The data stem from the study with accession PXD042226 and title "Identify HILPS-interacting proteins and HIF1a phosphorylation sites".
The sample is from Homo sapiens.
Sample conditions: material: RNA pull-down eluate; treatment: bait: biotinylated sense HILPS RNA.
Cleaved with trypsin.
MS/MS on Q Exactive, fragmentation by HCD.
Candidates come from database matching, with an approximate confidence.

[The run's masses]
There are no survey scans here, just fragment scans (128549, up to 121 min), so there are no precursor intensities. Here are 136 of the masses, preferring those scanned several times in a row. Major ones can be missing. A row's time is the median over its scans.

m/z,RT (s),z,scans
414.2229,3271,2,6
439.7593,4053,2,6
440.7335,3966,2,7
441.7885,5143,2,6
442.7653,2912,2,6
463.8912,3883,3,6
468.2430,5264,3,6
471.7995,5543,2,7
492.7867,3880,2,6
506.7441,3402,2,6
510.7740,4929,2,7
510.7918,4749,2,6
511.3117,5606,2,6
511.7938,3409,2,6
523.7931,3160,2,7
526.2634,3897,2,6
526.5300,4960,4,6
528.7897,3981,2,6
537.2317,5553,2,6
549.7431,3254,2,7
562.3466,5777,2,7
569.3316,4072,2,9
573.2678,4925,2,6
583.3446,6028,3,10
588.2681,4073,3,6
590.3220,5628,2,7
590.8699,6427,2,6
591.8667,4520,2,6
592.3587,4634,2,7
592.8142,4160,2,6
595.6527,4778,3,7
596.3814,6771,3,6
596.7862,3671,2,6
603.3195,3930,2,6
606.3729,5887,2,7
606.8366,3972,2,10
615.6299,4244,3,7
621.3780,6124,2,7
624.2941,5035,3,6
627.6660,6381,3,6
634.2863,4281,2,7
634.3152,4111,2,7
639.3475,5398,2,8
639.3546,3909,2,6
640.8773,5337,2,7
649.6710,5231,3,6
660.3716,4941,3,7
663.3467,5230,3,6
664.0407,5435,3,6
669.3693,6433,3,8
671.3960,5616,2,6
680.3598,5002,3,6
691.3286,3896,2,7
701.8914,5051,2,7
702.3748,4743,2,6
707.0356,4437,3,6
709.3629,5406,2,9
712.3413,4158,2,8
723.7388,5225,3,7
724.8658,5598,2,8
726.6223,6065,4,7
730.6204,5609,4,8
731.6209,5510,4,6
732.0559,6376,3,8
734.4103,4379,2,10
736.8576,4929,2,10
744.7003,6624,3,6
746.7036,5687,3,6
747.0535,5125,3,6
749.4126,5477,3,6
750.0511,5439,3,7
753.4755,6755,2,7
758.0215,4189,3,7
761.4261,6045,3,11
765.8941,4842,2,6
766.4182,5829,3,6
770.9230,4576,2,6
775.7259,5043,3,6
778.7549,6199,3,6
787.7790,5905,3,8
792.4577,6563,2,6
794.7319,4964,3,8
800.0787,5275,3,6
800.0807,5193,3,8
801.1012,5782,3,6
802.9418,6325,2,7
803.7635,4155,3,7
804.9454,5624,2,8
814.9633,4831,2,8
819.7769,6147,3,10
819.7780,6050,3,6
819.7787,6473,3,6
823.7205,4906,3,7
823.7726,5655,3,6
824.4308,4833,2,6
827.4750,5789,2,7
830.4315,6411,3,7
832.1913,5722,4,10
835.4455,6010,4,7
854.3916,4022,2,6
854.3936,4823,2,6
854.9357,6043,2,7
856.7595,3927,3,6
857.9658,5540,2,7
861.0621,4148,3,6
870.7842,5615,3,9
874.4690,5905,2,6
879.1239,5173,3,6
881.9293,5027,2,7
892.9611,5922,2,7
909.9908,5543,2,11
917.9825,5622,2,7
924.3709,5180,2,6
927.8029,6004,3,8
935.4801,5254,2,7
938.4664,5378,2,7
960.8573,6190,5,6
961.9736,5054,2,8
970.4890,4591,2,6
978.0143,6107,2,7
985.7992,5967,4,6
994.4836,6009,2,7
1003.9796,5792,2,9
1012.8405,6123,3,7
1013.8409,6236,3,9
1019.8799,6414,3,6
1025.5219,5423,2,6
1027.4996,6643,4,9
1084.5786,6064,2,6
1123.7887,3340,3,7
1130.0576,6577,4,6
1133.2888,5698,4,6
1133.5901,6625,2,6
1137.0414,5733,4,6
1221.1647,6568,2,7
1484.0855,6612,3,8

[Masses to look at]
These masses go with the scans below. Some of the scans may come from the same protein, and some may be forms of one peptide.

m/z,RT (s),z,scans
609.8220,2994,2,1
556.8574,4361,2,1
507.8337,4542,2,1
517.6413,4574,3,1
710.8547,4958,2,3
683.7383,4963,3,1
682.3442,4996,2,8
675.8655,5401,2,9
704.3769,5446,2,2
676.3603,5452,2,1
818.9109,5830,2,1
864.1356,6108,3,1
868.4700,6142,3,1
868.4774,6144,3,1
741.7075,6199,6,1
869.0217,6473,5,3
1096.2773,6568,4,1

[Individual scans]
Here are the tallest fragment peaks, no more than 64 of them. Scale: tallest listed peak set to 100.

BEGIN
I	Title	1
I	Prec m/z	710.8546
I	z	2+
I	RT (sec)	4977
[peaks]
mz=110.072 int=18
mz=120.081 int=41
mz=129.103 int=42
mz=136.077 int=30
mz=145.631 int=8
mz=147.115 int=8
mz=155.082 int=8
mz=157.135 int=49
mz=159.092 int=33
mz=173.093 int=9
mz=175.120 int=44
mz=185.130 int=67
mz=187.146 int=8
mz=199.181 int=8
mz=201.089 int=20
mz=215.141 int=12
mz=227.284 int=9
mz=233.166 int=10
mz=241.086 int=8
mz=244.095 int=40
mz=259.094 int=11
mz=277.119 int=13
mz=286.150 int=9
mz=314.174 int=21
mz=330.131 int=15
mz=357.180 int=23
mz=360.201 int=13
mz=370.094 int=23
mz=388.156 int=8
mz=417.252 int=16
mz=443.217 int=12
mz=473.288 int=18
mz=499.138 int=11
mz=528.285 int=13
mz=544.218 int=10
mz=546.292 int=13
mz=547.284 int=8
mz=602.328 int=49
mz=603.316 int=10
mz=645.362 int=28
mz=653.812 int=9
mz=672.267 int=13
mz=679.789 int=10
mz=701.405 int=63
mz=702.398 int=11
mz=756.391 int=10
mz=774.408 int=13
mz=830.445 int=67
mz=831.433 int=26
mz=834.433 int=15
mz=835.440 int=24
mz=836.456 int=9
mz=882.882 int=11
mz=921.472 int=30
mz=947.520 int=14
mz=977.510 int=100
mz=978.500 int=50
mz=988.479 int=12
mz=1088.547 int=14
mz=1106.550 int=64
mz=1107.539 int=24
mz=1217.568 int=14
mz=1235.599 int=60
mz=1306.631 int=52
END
Best candidate: IAEEFE(+57.02)VELER
Match confidence: 55%
Close rivals: IAEE(+57.02)FEVELER, probability 10%; none of these, probability 35%
The site of the modification is ambiguous.
Source protein: Pyruvate carboxylase, mitochondrial (PC, P11498), if the peptide is right
Fragment matches (first sequence): 120.081 (F immonium), 157.135 (a2), 175.120 (y1), 185.130 (b2), 286.150 (y2-H2O), 314.174 (b3), 330.131 (int. AEE), 417.252 (y3), 443.217 (b4), 528.285 (y4-H2O), 546.292 (y4), 645.362 (y5), 831.433 (y6), 978.500 (y7), 1107.539 (y8)

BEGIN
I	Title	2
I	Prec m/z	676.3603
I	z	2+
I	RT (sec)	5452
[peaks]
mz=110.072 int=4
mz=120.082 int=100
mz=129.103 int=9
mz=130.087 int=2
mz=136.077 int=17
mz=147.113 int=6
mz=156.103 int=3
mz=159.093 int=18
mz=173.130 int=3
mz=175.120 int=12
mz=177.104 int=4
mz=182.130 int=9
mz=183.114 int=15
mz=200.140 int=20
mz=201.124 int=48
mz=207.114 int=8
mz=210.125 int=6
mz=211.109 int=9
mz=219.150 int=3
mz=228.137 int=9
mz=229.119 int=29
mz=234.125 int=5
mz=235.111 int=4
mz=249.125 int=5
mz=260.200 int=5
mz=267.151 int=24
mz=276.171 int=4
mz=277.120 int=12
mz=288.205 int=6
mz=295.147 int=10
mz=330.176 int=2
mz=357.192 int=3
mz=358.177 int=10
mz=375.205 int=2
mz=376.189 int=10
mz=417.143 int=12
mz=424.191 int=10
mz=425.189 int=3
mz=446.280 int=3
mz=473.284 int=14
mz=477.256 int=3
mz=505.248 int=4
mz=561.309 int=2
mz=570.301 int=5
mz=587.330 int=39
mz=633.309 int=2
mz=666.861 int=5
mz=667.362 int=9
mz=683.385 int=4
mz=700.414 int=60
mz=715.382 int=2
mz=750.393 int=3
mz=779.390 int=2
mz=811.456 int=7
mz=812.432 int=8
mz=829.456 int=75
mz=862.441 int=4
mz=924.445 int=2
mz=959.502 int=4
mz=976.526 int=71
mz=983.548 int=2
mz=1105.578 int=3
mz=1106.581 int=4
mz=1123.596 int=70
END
Best candidate: QVFFELNGQLR isolated at M+1
Match confidence: 85%
Close rivals: none of these, probability 15%
Source protein: Pyruvate carboxylase, mitochondrial (PC, P11498)
Fragment matches: 120.082 (F immonium), 175.120 (y1), 200.140 (a2), 210.125 (b2-H2O), 211.109 (b2-NH3), 228.137 (b2), 249.125 (int. FE-CO), 267.151 (int. FF-CO), 277.120 (int. FE), 288.205 (y2), 295.147 (int. FF), 357.192 (b3-H2O), 358.177 (b3-NH3), 375.205 (b3), 424.191 (int. FFE), 473.284 (y4), 505.248 (b4-NH3), 570.301 (y5-NH3), 587.330 (y5), 633.309 (b5-H2O), 666.861 (parent-H2O++), 667.362 (parent-H2O++ M+1), 683.385 (y6-NH3), 700.414 (y6), 812.432 (y7-NH3), 829.456 (y7), 959.502 (y8-NH3), 976.526 (y8), 1105.578 (y9-H2O), 1106.581 (y9-H2O M+1), 1123.596 (y9)

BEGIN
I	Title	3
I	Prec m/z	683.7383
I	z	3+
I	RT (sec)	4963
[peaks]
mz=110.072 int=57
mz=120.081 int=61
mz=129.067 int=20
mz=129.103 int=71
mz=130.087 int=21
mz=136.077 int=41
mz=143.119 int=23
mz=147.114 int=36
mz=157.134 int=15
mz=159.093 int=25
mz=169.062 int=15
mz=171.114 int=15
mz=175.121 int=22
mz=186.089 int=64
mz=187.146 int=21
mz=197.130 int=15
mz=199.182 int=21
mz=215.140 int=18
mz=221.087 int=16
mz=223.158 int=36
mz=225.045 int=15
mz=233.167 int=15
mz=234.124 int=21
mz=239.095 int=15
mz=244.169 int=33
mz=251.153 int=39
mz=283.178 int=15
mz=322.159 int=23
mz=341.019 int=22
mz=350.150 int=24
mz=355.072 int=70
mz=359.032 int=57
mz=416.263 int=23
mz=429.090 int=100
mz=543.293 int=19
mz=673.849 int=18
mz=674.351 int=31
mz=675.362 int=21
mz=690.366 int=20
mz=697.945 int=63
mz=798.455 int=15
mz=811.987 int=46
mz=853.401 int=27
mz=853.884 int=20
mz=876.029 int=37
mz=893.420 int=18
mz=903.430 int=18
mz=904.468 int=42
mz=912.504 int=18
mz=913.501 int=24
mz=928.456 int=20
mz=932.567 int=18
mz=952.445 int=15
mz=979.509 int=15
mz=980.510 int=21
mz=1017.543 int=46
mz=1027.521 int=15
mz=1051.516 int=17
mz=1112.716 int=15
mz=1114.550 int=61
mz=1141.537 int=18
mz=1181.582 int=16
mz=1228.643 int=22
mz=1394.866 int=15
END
Best candidate: GQIGAPMPGKVIDIKVVAGAK
Match confidence: 90%
Source protein: Pyruvate carboxylase, mitochondrial (PC, P11498)
Fragment matches: 129.103 (y1-H2O), 130.087 (y1-NH3), 147.114 (y1), 169.062 (b2-NH3), 186.089 (b2), 697.945 (y14++), 811.987 (y16++), 876.029 (y18++), 932.567 (y19++), 1112.716 (y11), 1394.866 (y14)

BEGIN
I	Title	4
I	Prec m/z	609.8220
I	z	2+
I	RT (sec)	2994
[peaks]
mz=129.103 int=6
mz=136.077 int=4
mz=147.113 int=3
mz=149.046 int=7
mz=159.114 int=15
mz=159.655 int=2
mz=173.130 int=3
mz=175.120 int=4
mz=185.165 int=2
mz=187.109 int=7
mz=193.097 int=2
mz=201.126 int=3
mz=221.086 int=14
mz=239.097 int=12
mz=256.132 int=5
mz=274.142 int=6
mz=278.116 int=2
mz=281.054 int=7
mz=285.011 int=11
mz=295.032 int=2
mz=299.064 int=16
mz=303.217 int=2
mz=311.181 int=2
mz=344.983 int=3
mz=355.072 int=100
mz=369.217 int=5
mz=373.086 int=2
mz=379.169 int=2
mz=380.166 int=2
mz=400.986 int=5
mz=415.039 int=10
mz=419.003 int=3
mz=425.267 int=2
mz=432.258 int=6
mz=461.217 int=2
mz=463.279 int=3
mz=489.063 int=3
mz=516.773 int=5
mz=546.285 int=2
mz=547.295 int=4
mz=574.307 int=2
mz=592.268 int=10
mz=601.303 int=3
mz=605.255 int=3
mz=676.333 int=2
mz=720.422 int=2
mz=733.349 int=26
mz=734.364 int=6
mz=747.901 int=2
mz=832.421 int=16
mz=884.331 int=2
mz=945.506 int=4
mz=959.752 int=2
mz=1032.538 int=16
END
Best candidate: SVSLVGEDERK
Match confidence: 99%
Source protein: Probable ATP-dependent RNA helicase DDX27 (DDX27, Q96GQ7)
Fragment matches: 129.103 (y1-H2O), 147.113 (y1), 159.114 (a2), 187.109 (b2), 256.132 (b3-H2O), 274.142 (b3), 303.217 (y2), 369.217 (b4-H2O), 432.258 (y3), 516.773 (y9++), 547.295 (y4), 601.303 (parent-NH3++), 676.333 (y5), 733.349 (y6), 832.421 (y7), 945.506 (y8), 1032.538 (y9)

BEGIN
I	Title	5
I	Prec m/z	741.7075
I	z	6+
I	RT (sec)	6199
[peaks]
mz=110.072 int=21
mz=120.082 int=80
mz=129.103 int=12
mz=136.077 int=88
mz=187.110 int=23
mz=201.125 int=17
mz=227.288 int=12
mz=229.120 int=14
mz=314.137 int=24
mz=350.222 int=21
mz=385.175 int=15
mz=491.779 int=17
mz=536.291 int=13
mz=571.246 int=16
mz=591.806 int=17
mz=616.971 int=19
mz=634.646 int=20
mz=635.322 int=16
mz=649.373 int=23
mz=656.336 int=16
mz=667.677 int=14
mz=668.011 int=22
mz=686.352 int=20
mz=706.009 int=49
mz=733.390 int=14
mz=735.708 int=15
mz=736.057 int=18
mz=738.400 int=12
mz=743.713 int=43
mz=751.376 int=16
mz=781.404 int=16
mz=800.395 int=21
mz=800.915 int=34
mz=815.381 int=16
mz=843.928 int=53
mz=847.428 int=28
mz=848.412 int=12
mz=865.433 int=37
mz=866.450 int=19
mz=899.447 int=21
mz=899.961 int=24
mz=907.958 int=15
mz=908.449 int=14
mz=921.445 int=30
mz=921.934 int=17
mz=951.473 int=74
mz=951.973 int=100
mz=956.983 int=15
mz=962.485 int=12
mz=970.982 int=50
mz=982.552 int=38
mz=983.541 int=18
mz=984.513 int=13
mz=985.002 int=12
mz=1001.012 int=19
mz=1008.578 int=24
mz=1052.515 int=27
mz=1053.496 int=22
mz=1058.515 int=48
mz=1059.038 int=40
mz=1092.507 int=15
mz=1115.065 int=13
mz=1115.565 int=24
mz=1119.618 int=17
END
Best candidate: LVHADLSEFNMLYHGGGVYIIDVSQSVEHDHPHALEFLR
Match confidence: 90%
Source protein: Serine/threonine-protein kinase RIO1 (RIOK1, Q9BRS2)
Fragment matches: 110.072 (H immonium), 120.082 (F immonium), 136.077 (Y immonium), 187.110 (int. VS), 201.125 (int. LS), 229.120 (int. DL), 350.222 (b3), 491.779 (y8++), 536.291 (b5), 634.646 (y16+++), 649.373 (b6), 667.677 (y17+++), 668.011 (y17+++ M+1), 686.352 (y11++), 706.009 (y18+++), 743.713 (y19+++), 781.404 (y20+++), 800.395 (y13++), 843.928 (y14++), 847.428 (b8-H2O), 865.433 (b8), 899.447 (y15-NH3++), 907.958 (y15++), 921.445 (b17++), 951.473 (y16++), 951.973 (y16++ M+1), 970.982 (b18++), 982.552 (y8), 1001.012 (y17++), 1052.515 (b19++), 1058.515 (y18++), 1115.065 (y19++), 1115.565 (y19++ M+1), 1119.618 (y9)

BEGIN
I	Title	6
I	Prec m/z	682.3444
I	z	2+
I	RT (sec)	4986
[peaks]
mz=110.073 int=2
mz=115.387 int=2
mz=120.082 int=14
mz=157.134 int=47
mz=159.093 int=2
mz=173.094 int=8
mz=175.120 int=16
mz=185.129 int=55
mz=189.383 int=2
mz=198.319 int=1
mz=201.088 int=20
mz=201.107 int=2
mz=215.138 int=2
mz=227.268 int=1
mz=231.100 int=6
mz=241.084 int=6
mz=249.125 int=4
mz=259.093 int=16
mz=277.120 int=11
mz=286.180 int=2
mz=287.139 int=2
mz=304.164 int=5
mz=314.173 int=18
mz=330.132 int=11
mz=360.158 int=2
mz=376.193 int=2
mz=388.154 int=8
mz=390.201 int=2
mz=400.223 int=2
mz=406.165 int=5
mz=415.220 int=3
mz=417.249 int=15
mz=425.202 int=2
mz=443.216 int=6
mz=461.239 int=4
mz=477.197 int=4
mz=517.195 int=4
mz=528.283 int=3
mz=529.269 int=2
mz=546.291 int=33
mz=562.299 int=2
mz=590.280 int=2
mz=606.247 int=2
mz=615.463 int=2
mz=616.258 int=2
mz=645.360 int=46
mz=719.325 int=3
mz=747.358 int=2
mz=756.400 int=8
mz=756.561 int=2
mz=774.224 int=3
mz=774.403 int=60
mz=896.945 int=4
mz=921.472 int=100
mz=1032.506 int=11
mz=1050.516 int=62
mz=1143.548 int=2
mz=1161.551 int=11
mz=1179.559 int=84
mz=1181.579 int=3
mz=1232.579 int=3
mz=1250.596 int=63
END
Best candidate: IAEEFEVELER
Match confidence: 99%
Source protein: Pyruvate carboxylase, mitochondrial (PC, P11498)
Fragment matches: 120.082 (F immonium), 157.134 (a2), 173.094 (int. AE-CO), 175.120 (y1), 185.129 (b2), 201.088 (int. AE), 231.100 (int. EE-CO), 241.084 (int. EE-H2O), 249.125 (int. EF-CO), 259.093 (int. EE), 277.120 (int. EF), 286.180 (a3), 287.139 (y2-NH3), 304.164 (y2), 314.173 (b3), 330.132 (int. AEE), 388.154 (int. EEF-H2O), 400.223 (y3-NH3), 406.165 (int. EEF), 415.220 (a4), 417.249 (y3), 425.202 (b4-H2O), 443.216 (b4), 461.239 (y7++), 477.197 (int. AEEF), 528.283 (y4-H2O), 529.269 (y4-NH3), 546.291 (y4), 590.280 (b5), 645.360 (y5), 719.325 (b6), 756.400 (y6-H2O), 774.403 (y6), 921.472 (y7), 1032.506 (y8-H2O), 1050.516 (y8), 1161.551 (y9-H2O), 1179.559 (y9), 1232.579 (y10-H2O), 1250.596 (y10)

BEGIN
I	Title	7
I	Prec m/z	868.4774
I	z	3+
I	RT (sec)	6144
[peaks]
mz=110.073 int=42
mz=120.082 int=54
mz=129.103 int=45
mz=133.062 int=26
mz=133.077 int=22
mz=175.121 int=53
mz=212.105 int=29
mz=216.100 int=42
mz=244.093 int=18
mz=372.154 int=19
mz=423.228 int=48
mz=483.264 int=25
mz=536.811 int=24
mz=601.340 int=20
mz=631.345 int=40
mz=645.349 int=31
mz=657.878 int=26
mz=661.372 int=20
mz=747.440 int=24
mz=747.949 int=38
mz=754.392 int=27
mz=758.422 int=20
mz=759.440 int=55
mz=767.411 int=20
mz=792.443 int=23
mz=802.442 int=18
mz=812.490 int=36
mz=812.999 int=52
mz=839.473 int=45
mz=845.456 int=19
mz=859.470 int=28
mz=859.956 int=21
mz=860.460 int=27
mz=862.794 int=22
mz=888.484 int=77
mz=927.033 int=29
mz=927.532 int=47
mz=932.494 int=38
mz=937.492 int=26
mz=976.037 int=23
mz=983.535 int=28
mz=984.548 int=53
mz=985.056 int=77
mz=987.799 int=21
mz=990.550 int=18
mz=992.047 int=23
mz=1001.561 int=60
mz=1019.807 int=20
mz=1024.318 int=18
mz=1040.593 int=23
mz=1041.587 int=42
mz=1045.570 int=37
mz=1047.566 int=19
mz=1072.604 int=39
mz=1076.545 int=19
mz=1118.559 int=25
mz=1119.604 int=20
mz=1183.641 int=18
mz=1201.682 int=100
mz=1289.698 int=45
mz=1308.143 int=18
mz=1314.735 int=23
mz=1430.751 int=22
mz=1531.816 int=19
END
Best candidate: VEGRPGASLPPLDLQ(+0.98)ALEKELVDR
Match confidence: 85%
Close rivals: none of these, probability 15%
Source protein: Pyruvate carboxylase, mitochondrial (PC, P11498)
Fragment matches: 175.121 (y1), 216.100 (int. GAS), 423.228 (int. PPLD), 536.811 (y9++), 631.345 (y5), 645.349 (b13++), 657.878 (y11++), 754.392 (b8), 759.440 (y6), 792.443 (y22+++), 860.460 (y15-NH3++), 862.794 (parent-NH3+++), 888.484 (y7), 984.548 (y8-NH3), 1001.561 (y8), 1072.604 (y9), 1183.641 (y10-H2O), 1289.698 (b13), 1314.735 (y11), 1531.816 (b15)

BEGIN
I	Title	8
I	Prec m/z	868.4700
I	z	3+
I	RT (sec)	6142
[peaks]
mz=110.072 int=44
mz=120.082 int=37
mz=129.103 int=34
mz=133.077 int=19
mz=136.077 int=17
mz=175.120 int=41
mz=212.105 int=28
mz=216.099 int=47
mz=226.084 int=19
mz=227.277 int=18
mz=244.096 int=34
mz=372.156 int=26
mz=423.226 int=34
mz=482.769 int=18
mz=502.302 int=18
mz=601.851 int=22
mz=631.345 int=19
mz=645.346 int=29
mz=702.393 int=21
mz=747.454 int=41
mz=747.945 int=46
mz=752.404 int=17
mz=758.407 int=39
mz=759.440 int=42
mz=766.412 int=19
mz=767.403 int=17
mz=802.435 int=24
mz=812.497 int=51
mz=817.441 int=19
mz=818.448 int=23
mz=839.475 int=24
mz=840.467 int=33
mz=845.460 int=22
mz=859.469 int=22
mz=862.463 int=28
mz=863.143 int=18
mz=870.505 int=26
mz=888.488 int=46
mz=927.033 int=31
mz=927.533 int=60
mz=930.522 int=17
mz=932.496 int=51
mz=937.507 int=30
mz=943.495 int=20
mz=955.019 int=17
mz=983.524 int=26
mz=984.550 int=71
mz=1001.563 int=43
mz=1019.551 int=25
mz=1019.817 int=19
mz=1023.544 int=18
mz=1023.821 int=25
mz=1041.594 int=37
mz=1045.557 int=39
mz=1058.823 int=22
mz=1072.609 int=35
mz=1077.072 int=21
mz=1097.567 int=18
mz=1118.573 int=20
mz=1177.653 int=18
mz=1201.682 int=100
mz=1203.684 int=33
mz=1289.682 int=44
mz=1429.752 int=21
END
The same precursor as scan 7 and at about the same time. Recurring here: that scan's b13, b13++, y1, y5, y6, y7, y8 and y9.
Best candidate: VEGRPGASLPPLDLQ(+0.98)ALEKELVDR
Match confidence: 80%
Close rivals: none of these, probability 20%
Source protein: Pyruvate carboxylase, mitochondrial (PC, P11498), if the peptide is right
Fragment matches: 175.120 (y1), 216.099 (int. GAS), 423.226 (int. PPLD), 482.769 (b10++), 502.302 (y4), 631.345 (y5), 645.346 (b13++), 759.440 (y6), 766.412 (b15++), 862.463 (parent-H2O+++), 888.488 (y7), 984.550 (y8-NH3), 1001.563 (y8), 1072.609 (y9), 1289.682 (b13), 1429.752 (y12)

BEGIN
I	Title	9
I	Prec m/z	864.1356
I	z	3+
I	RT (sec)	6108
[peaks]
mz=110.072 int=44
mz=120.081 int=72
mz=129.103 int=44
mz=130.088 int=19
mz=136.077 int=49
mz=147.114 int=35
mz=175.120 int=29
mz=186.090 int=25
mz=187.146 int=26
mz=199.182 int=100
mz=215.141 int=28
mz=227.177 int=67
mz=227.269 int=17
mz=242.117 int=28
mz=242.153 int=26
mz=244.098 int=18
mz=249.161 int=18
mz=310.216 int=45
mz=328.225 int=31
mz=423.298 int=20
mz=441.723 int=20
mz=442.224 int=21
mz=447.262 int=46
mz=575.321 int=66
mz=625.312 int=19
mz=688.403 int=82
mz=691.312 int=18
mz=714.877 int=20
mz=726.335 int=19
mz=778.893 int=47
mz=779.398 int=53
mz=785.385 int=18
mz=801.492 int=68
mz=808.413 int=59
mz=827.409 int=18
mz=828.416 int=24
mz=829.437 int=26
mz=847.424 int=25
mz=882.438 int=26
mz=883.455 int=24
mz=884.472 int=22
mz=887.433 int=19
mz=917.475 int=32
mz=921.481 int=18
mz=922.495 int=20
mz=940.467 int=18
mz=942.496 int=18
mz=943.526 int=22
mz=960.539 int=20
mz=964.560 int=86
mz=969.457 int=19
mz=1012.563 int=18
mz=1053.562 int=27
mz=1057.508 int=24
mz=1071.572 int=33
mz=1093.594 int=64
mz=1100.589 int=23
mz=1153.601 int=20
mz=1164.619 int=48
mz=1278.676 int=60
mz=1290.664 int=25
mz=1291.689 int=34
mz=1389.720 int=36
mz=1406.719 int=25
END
Best candidate: IITITGTQDQIQNAQ(+0.98)YLLQNSVK
Match confidence: 99%
Source protein: Heterogeneous nuclear ribonucleoprotein K (HNRNPK, P61978)
Fragment matches: 129.103 (y1-H2O), 130.088 (y1-NH3), 136.077 (Y immonium), 147.114 (y1), 186.090 (int. NA), 187.146 (int. IT-CO), 199.182 (a2), 215.141 (int. IT), 227.177 (b2), 242.153 (int. QI), 310.216 (b3-H2O), 328.225 (b3), 423.298 (b4-H2O), 447.262 (y4), 575.321 (y5), 688.403 (y6), 801.492 (y7), 943.526 (b9), 964.560 (y8), 1053.562 (b10-H2O), 1071.572 (b10), 1093.594 (y9), 1164.619 (y10), 1278.676 (y11), 1389.720 (y12-NH3), 1406.719 (y12)

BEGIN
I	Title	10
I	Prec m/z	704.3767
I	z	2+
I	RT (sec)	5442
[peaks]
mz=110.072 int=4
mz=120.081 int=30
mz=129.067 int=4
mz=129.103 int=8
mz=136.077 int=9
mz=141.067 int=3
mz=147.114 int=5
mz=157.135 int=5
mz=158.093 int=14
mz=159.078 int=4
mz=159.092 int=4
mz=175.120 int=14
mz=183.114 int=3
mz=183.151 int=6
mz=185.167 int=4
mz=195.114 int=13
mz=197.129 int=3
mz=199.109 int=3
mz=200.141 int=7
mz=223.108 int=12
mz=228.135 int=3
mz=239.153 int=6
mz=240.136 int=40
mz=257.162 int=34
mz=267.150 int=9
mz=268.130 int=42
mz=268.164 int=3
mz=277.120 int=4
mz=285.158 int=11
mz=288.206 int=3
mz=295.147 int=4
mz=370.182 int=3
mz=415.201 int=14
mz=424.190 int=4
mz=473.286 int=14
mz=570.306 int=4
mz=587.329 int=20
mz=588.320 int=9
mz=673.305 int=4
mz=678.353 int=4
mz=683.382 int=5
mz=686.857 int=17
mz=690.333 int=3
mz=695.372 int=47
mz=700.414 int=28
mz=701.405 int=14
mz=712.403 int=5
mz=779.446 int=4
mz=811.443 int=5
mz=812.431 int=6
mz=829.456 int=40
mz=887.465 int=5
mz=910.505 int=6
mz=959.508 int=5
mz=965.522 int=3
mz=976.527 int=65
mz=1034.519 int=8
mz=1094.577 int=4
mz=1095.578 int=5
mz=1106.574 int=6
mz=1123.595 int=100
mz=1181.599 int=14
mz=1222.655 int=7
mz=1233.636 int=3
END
Best candidate: (+57.02)-QVFFELNGQLR
Match confidence: 55%
Close rivals: none of these, probability 45%
Source protein: Pyruvate carboxylase, mitochondrial (PC, P11498), if the peptide is right
Fragment matches: 120.081 (F immonium), 158.093 (a1), 175.120 (y1), 200.141 (int. LN-CO), 228.135 (int. LN), 257.162 (a2), 267.150 (b2-H2O), 268.130 (b2-NH3), 277.120 (int. FE), 285.158 (b2), 288.206 (y2), 295.147 (int. FF), 415.201 (b3-NH3), 424.190 (int. FFE), 473.286 (y4), 570.306 (y5-NH3), 587.329 (y5), 683.382 (y6-NH3), 690.333 (b5-H2O), 695.372 (parent-H2O++), 700.414 (y6), 811.443 (y7-H2O), 812.431 (y7-NH3), 829.456 (y7), 959.508 (y8-NH3), 976.527 (y8), 1106.574 (y9-NH3), 1123.595 (y9), 1222.655 (y10), 1233.636 (b10)

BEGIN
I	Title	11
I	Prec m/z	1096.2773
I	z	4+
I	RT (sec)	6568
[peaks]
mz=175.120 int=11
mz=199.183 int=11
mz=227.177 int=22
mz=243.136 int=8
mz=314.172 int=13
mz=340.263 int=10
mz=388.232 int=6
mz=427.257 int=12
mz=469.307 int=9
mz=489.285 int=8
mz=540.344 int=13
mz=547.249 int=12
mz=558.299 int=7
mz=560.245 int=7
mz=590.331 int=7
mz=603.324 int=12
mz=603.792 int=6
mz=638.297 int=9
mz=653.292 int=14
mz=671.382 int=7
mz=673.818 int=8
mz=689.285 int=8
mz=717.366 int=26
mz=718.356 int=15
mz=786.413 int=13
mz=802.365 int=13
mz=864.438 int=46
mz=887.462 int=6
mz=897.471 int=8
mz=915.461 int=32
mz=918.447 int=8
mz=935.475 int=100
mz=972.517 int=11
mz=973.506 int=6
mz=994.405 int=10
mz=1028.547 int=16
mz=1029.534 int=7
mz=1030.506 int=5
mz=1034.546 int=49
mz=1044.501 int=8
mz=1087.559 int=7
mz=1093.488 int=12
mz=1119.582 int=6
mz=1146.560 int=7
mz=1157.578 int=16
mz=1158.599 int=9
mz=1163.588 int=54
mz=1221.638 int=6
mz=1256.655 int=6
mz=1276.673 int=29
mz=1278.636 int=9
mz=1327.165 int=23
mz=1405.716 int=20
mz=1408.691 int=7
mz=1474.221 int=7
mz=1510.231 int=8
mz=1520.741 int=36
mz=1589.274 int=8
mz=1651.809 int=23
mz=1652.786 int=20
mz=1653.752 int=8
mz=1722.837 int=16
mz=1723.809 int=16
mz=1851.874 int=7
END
Best candidate: HGEEVTPEDVLSAAMYPDVFAH(+57.02)FKDFTATFGPLDSLNTR
Match confidence: 15%
Close rivals: HGEEVTPEDVLSAAMYPDVFAHFKDFTATFGPLD(+57.02)SLNTR, probability 5%; HGEEVTPEDVLSAAMYPDVFAHFK(+57.02)DFTATFGPLDSLNTR, probability 5%; none of these, probability 75%
The site of the modification is ambiguous.
Source protein: Pyruvate carboxylase, mitochondrial (PC, P11498), if the peptide is right
Fragment matches (first sequence): 175.120 (y1), 547.249 (b10++), 590.331 (y5), 603.792 (b11++), 638.297 (b12-H2O++), 653.292 (b6), 673.818 (b13-H2O++), 897.471 (y8-H2O), 972.517 (y9), 994.405 (b9), 1030.506 (y27+++), 1093.488 (b10), 1119.582 (y10), 1278.636 (y22++), 1327.165 (y23++), 1408.691 (y24++), 1474.221 (y25++)

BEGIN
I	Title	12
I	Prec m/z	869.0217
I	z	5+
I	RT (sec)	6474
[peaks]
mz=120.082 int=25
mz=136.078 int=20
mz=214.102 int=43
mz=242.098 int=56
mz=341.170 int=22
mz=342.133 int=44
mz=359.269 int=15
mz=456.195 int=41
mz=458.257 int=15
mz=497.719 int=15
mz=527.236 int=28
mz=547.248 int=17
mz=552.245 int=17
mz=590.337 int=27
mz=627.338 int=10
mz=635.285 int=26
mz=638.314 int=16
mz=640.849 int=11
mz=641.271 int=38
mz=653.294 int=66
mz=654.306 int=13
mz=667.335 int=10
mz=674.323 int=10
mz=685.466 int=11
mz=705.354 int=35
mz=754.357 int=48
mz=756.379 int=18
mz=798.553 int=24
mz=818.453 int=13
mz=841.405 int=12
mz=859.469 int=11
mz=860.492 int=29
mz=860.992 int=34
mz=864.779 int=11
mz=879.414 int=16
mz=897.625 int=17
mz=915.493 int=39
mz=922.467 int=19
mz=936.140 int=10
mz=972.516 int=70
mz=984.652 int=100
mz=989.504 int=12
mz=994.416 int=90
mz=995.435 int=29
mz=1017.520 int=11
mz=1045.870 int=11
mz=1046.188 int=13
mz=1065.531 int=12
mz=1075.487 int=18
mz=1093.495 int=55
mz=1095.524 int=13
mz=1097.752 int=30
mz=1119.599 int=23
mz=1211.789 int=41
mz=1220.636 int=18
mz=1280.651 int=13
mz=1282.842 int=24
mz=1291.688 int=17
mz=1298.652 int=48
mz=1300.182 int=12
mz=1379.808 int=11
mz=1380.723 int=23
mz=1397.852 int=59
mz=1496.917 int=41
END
Best candidate: HGEEVTPEDVLSAAM(+15.99)YPDVFAHFKDFTATFGPLDSLNTR
Match confidence: 90%
Source protein: Pyruvate carboxylase, mitochondrial (PC, P11498)
Fragment matches: 120.082 (F immonium), 136.078 (Y immonium), 342.133 (int. PED), 458.257 (y8++), 497.719 (b9++), 547.248 (b10++), 552.245 (b5), 590.337 (y5), 635.285 (b6-H2O), 638.314 (b12-H2O++), 653.294 (b6), 705.354 (y6), 818.453 (y7), 915.493 (y8), 972.516 (y9), 994.416 (b9), 1075.487 (b10-H2O), 1093.495 (b10), 1119.599 (y10), 1220.636 (y11), 1291.688 (y12), 1298.652 (y23++)

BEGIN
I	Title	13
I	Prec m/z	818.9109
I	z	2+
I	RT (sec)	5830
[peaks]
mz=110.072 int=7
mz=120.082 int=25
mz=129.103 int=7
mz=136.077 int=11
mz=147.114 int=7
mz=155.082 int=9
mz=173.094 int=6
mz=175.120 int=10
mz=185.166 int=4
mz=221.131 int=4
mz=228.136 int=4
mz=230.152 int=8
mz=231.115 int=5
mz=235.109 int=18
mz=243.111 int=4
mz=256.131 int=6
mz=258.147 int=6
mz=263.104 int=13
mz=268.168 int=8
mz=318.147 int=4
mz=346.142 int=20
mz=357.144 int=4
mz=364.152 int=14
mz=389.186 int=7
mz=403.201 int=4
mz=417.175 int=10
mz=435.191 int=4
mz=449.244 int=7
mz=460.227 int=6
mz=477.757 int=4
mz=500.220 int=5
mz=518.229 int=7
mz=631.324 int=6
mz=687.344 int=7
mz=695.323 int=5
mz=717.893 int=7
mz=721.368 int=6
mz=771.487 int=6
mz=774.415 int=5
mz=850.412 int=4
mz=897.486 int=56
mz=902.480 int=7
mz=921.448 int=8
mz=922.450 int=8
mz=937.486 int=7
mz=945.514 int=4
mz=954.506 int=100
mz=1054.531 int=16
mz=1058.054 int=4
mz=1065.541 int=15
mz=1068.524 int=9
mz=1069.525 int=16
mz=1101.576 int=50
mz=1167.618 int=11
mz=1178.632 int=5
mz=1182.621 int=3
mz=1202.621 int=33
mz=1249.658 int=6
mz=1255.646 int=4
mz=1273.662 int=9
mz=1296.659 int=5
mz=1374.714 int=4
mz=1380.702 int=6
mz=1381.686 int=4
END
Best candidate: DFTATFGPLD(-18.01)SLNTR
Match confidence: 45%
Close rivals: DFTATFGPLDSLNT(-18.01)R, probability 25%; DFTATFGPLDS(-18.01)LNTR, probability 15%; none of these, probability 15%
The site of the modification is ambiguous.
Source protein: Pyruvate carboxylase, mitochondrial (PC, P11498)
Fragment matches (first sequence): 120.082 (F immonium), 155.082 (int. GP), 173.094 (int. TA), 175.120 (y1), 228.136 (int. LN), 235.109 (a2), 263.104 (b2), 268.168 (int. GPL), 346.142 (b3-H2O), 364.152 (b3), 403.201 (int. TFGP), 417.175 (b4-H2O), 435.191 (b4), 449.244 (y8++), 477.757 (y9++), 518.229 (b5-H2O), 687.344 (y6), 897.486 (y8), 937.486 (y9-NH3), 954.506 (y9), 1101.576 (y10), 1202.621 (y11), 1255.646 (y12-H2O), 1273.662 (y12), 1374.714 (y13)

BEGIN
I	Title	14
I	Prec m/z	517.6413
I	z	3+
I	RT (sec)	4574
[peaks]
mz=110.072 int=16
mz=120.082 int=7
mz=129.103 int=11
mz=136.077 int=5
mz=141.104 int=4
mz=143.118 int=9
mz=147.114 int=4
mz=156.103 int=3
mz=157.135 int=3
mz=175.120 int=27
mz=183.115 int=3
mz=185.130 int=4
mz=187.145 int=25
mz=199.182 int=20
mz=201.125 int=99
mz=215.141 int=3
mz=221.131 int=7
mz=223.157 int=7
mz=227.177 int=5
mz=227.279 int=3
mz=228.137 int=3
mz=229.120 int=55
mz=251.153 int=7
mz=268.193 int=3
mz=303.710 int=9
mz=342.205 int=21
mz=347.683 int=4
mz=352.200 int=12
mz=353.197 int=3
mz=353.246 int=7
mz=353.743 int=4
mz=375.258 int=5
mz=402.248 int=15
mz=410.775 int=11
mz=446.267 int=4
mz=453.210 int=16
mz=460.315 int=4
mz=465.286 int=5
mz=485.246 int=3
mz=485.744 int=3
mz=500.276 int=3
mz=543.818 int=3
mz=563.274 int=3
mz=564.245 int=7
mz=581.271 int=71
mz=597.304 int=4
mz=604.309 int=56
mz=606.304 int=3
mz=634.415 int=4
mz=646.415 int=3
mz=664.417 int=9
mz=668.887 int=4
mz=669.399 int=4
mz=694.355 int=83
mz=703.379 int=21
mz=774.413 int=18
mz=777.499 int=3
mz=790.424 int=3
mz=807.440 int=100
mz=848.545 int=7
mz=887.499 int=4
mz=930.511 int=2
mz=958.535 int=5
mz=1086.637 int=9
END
Best candidate: TLHIKALAVSDLNR
Match confidence: 99%
Source protein: Pyruvate carboxylase, mitochondrial (PC, P11498)
Fragment matches: 110.072 (H immonium), 175.120 (y1), 187.145 (a2), 215.141 (b2), 352.200 (b3), 402.248 (y3), 446.267 (y12+++), 465.286 (b4), 543.818 (y10++), 604.309 (y5), 646.415 (b6-H2O), 664.417 (b6), 668.887 (y12++), 703.379 (y6), 774.413 (y7), 777.499 (b7), 848.545 (b8), 887.499 (y8), 958.535 (y9), 1086.637 (y10)

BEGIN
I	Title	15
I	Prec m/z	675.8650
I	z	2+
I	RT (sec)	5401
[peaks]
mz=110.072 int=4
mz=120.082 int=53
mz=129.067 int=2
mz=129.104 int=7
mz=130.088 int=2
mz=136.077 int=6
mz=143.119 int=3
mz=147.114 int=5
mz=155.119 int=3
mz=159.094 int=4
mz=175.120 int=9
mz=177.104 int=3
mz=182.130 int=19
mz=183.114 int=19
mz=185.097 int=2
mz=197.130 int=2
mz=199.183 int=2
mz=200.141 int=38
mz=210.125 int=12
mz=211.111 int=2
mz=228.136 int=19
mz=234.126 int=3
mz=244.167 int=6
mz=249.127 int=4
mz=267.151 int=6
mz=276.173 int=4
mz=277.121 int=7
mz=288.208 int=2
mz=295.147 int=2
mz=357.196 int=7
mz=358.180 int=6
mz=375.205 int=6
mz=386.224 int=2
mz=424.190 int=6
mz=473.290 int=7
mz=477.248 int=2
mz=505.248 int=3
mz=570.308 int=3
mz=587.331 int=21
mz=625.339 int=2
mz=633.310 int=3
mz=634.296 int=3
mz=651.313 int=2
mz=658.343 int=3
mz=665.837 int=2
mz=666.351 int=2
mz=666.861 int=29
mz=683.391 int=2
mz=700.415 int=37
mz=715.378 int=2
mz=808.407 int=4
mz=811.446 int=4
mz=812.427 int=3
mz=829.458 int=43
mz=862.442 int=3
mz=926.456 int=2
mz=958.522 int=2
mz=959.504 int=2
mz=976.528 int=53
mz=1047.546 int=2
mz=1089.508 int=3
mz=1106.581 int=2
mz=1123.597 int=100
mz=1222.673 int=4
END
Best candidate: QVFFELNGQLR
Match confidence: 99%
Source protein: Pyruvate carboxylase, mitochondrial (PC, P11498)
Fragment matches: 120.082 (F immonium), 175.120 (y1), 200.141 (a2), 210.125 (b2-H2O), 211.111 (b2-NH3), 228.136 (b2), 249.127 (int. FE-CO), 267.151 (int. FF-CO), 277.121 (int. FE), 288.208 (y2), 295.147 (int. FF), 357.196 (b3-H2O), 358.180 (b3-NH3), 375.205 (b3), 424.190 (int. FFE), 473.290 (y4), 505.248 (b4-NH3), 570.308 (y5-NH3), 587.331 (y5), 633.310 (b5-H2O), 634.296 (b5-NH3), 651.313 (b5), 666.861 (parent-H2O++), 683.391 (y6-NH3), 700.415 (y6), 811.446 (y7-H2O), 812.427 (y7-NH3), 829.458 (y7), 958.522 (y8-H2O), 959.504 (y8-NH3), 976.528 (y8), 1106.581 (y9-NH3), 1123.597 (y9), 1222.673 (y10)

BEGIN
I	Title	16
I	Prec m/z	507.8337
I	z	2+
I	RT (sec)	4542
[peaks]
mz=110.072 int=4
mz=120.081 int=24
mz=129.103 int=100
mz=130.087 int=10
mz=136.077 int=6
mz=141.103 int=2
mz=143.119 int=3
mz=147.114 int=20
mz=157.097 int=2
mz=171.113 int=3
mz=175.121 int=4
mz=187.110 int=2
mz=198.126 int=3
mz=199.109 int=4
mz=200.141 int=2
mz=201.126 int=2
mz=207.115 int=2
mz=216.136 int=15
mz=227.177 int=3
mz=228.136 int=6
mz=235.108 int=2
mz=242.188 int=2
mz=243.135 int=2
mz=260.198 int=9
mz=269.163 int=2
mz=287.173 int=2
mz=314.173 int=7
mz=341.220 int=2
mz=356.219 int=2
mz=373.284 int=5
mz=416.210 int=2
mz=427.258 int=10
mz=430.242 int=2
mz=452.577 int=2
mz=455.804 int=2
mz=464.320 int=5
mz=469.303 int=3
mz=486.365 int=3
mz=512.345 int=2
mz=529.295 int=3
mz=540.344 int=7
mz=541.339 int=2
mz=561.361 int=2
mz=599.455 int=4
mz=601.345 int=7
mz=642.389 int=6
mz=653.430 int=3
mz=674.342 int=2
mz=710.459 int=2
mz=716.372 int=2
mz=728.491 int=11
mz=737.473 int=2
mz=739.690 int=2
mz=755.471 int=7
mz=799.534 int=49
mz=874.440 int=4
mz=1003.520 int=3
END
Best candidate: SKAELLLLK
Match confidence: 99%
Source protein: General transcription factor 3C polypeptide 2 (GTF3C2, Q8WUA4)
Fragment matches: 129.103 (y1-H2O), 130.087 (y1-NH3), 147.114 (y1), 198.126 (b2-H2O), 199.109 (b2-NH3), 200.141 (int. KA), 216.136 (b2), 227.177 (int. LL), 242.188 (y2-H2O), 243.135 (int. EL), 260.198 (y2), 269.163 (b3-H2O), 287.173 (b3), 314.173 (int. AEL), 356.219 (int. ELL), 373.284 (y3), 416.210 (b4), 427.258 (int. AELL), 455.804 (y8-NH3++), 464.320 (y8++), 469.303 (int. ELLL), 486.365 (y4), 529.295 (b5), 599.455 (y5), 642.389 (b6), 728.491 (y6), 737.473 (b7-H2O), 755.471 (b7), 799.534 (y7)

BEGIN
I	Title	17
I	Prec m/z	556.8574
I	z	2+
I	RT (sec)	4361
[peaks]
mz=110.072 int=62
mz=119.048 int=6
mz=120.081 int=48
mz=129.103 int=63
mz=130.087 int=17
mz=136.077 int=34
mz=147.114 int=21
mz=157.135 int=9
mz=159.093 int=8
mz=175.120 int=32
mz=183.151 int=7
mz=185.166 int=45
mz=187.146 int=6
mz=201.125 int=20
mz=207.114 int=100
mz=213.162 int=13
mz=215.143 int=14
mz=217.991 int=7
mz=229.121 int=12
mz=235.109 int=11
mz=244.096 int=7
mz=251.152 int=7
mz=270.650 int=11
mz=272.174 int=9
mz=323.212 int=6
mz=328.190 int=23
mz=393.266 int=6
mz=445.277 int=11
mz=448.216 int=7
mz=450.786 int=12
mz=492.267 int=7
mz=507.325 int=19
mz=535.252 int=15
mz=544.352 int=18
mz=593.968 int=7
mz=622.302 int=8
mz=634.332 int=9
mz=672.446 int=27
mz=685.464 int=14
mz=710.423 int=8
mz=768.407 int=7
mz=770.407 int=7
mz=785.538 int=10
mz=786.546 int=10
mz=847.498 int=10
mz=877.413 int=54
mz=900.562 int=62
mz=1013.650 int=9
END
Best candidate: VIDIKVVAGAK
Match confidence: 99%
Source protein: Pyruvate carboxylase, mitochondrial (PC, P11498)
Fragment matches: 129.103 (y1-H2O), 130.087 (y1-NH3), 147.114 (y1), 185.166 (a2), 201.125 (y2-NH3), 213.162 (b2), 328.190 (b3), 393.266 (y8++), 445.277 (y5), 450.786 (y9++), 507.325 (y10++), 544.352 (y6), 672.446 (y7), 785.538 (y8), 786.546 (y8 M+1), 900.562 (y9), 1013.650 (y10)

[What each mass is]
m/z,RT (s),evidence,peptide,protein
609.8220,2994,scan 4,SVSLVGEDERK,DDX27
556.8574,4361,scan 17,VIDIKVVAGAK,PC
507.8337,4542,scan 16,SKAELLLLK,GTF3C2
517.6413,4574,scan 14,TLHIKALAVSDLNR,PC
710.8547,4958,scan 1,IAEEFE(+57.02)VELER (uncertain),"PC, if the peptide is right"
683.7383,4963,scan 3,GQIGAPMPGKVIDIKVVAGAK,PC
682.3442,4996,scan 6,IAEEFEVELER,PC
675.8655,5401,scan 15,QVFFELNGQLR,PC
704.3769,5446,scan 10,(+57.02)-QVFFELNGQLR (uncertain),"PC, if the peptide is right"
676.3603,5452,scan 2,QVFFELNGQLR isolated at M+1,PC
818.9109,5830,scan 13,DFTATFGPLD(-18.01)SLNTR (site uncertain),PC
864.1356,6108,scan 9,IITITGTQDQIQNAQ(+0.98)YLLQNSVK,HNRNPK
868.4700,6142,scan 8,VEGRPGASLPPLDLQ(+0.98)ALEKELVDR (uncertain),"PC, if the peptide is right"
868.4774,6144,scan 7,VEGRPGASLPPLDLQ(+0.98)ALEKELVDR,PC
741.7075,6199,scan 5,LVHADLSEFNMLYHGGGVYIIDVSQSVEHDHPHALEFLR,RIOK1
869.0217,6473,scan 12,HGEEVTPEDVLSAAM(+15.99)YPDVFAHFKDFTATFGPLDSLNTR,PC
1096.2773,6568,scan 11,HGEEVTPEDVLSAAMYPDVFAH(+57.02)FKDFTATFGPLDSLNTR (only a guess),"PC, if the peptide is right"

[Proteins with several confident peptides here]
- Scans 2, 3, 6, 7, 12, 13, 14, 15 and 17: 8 peptides of Pyruvate carboxylase, mitochondrial (PC, P11498). These scans cover residues 974-1036, 1044-1054, 1057-1070, 1075-1085 and 1110-1130 of its 1178 residues. Scans 1, 8, 10 and 11 may belong here too.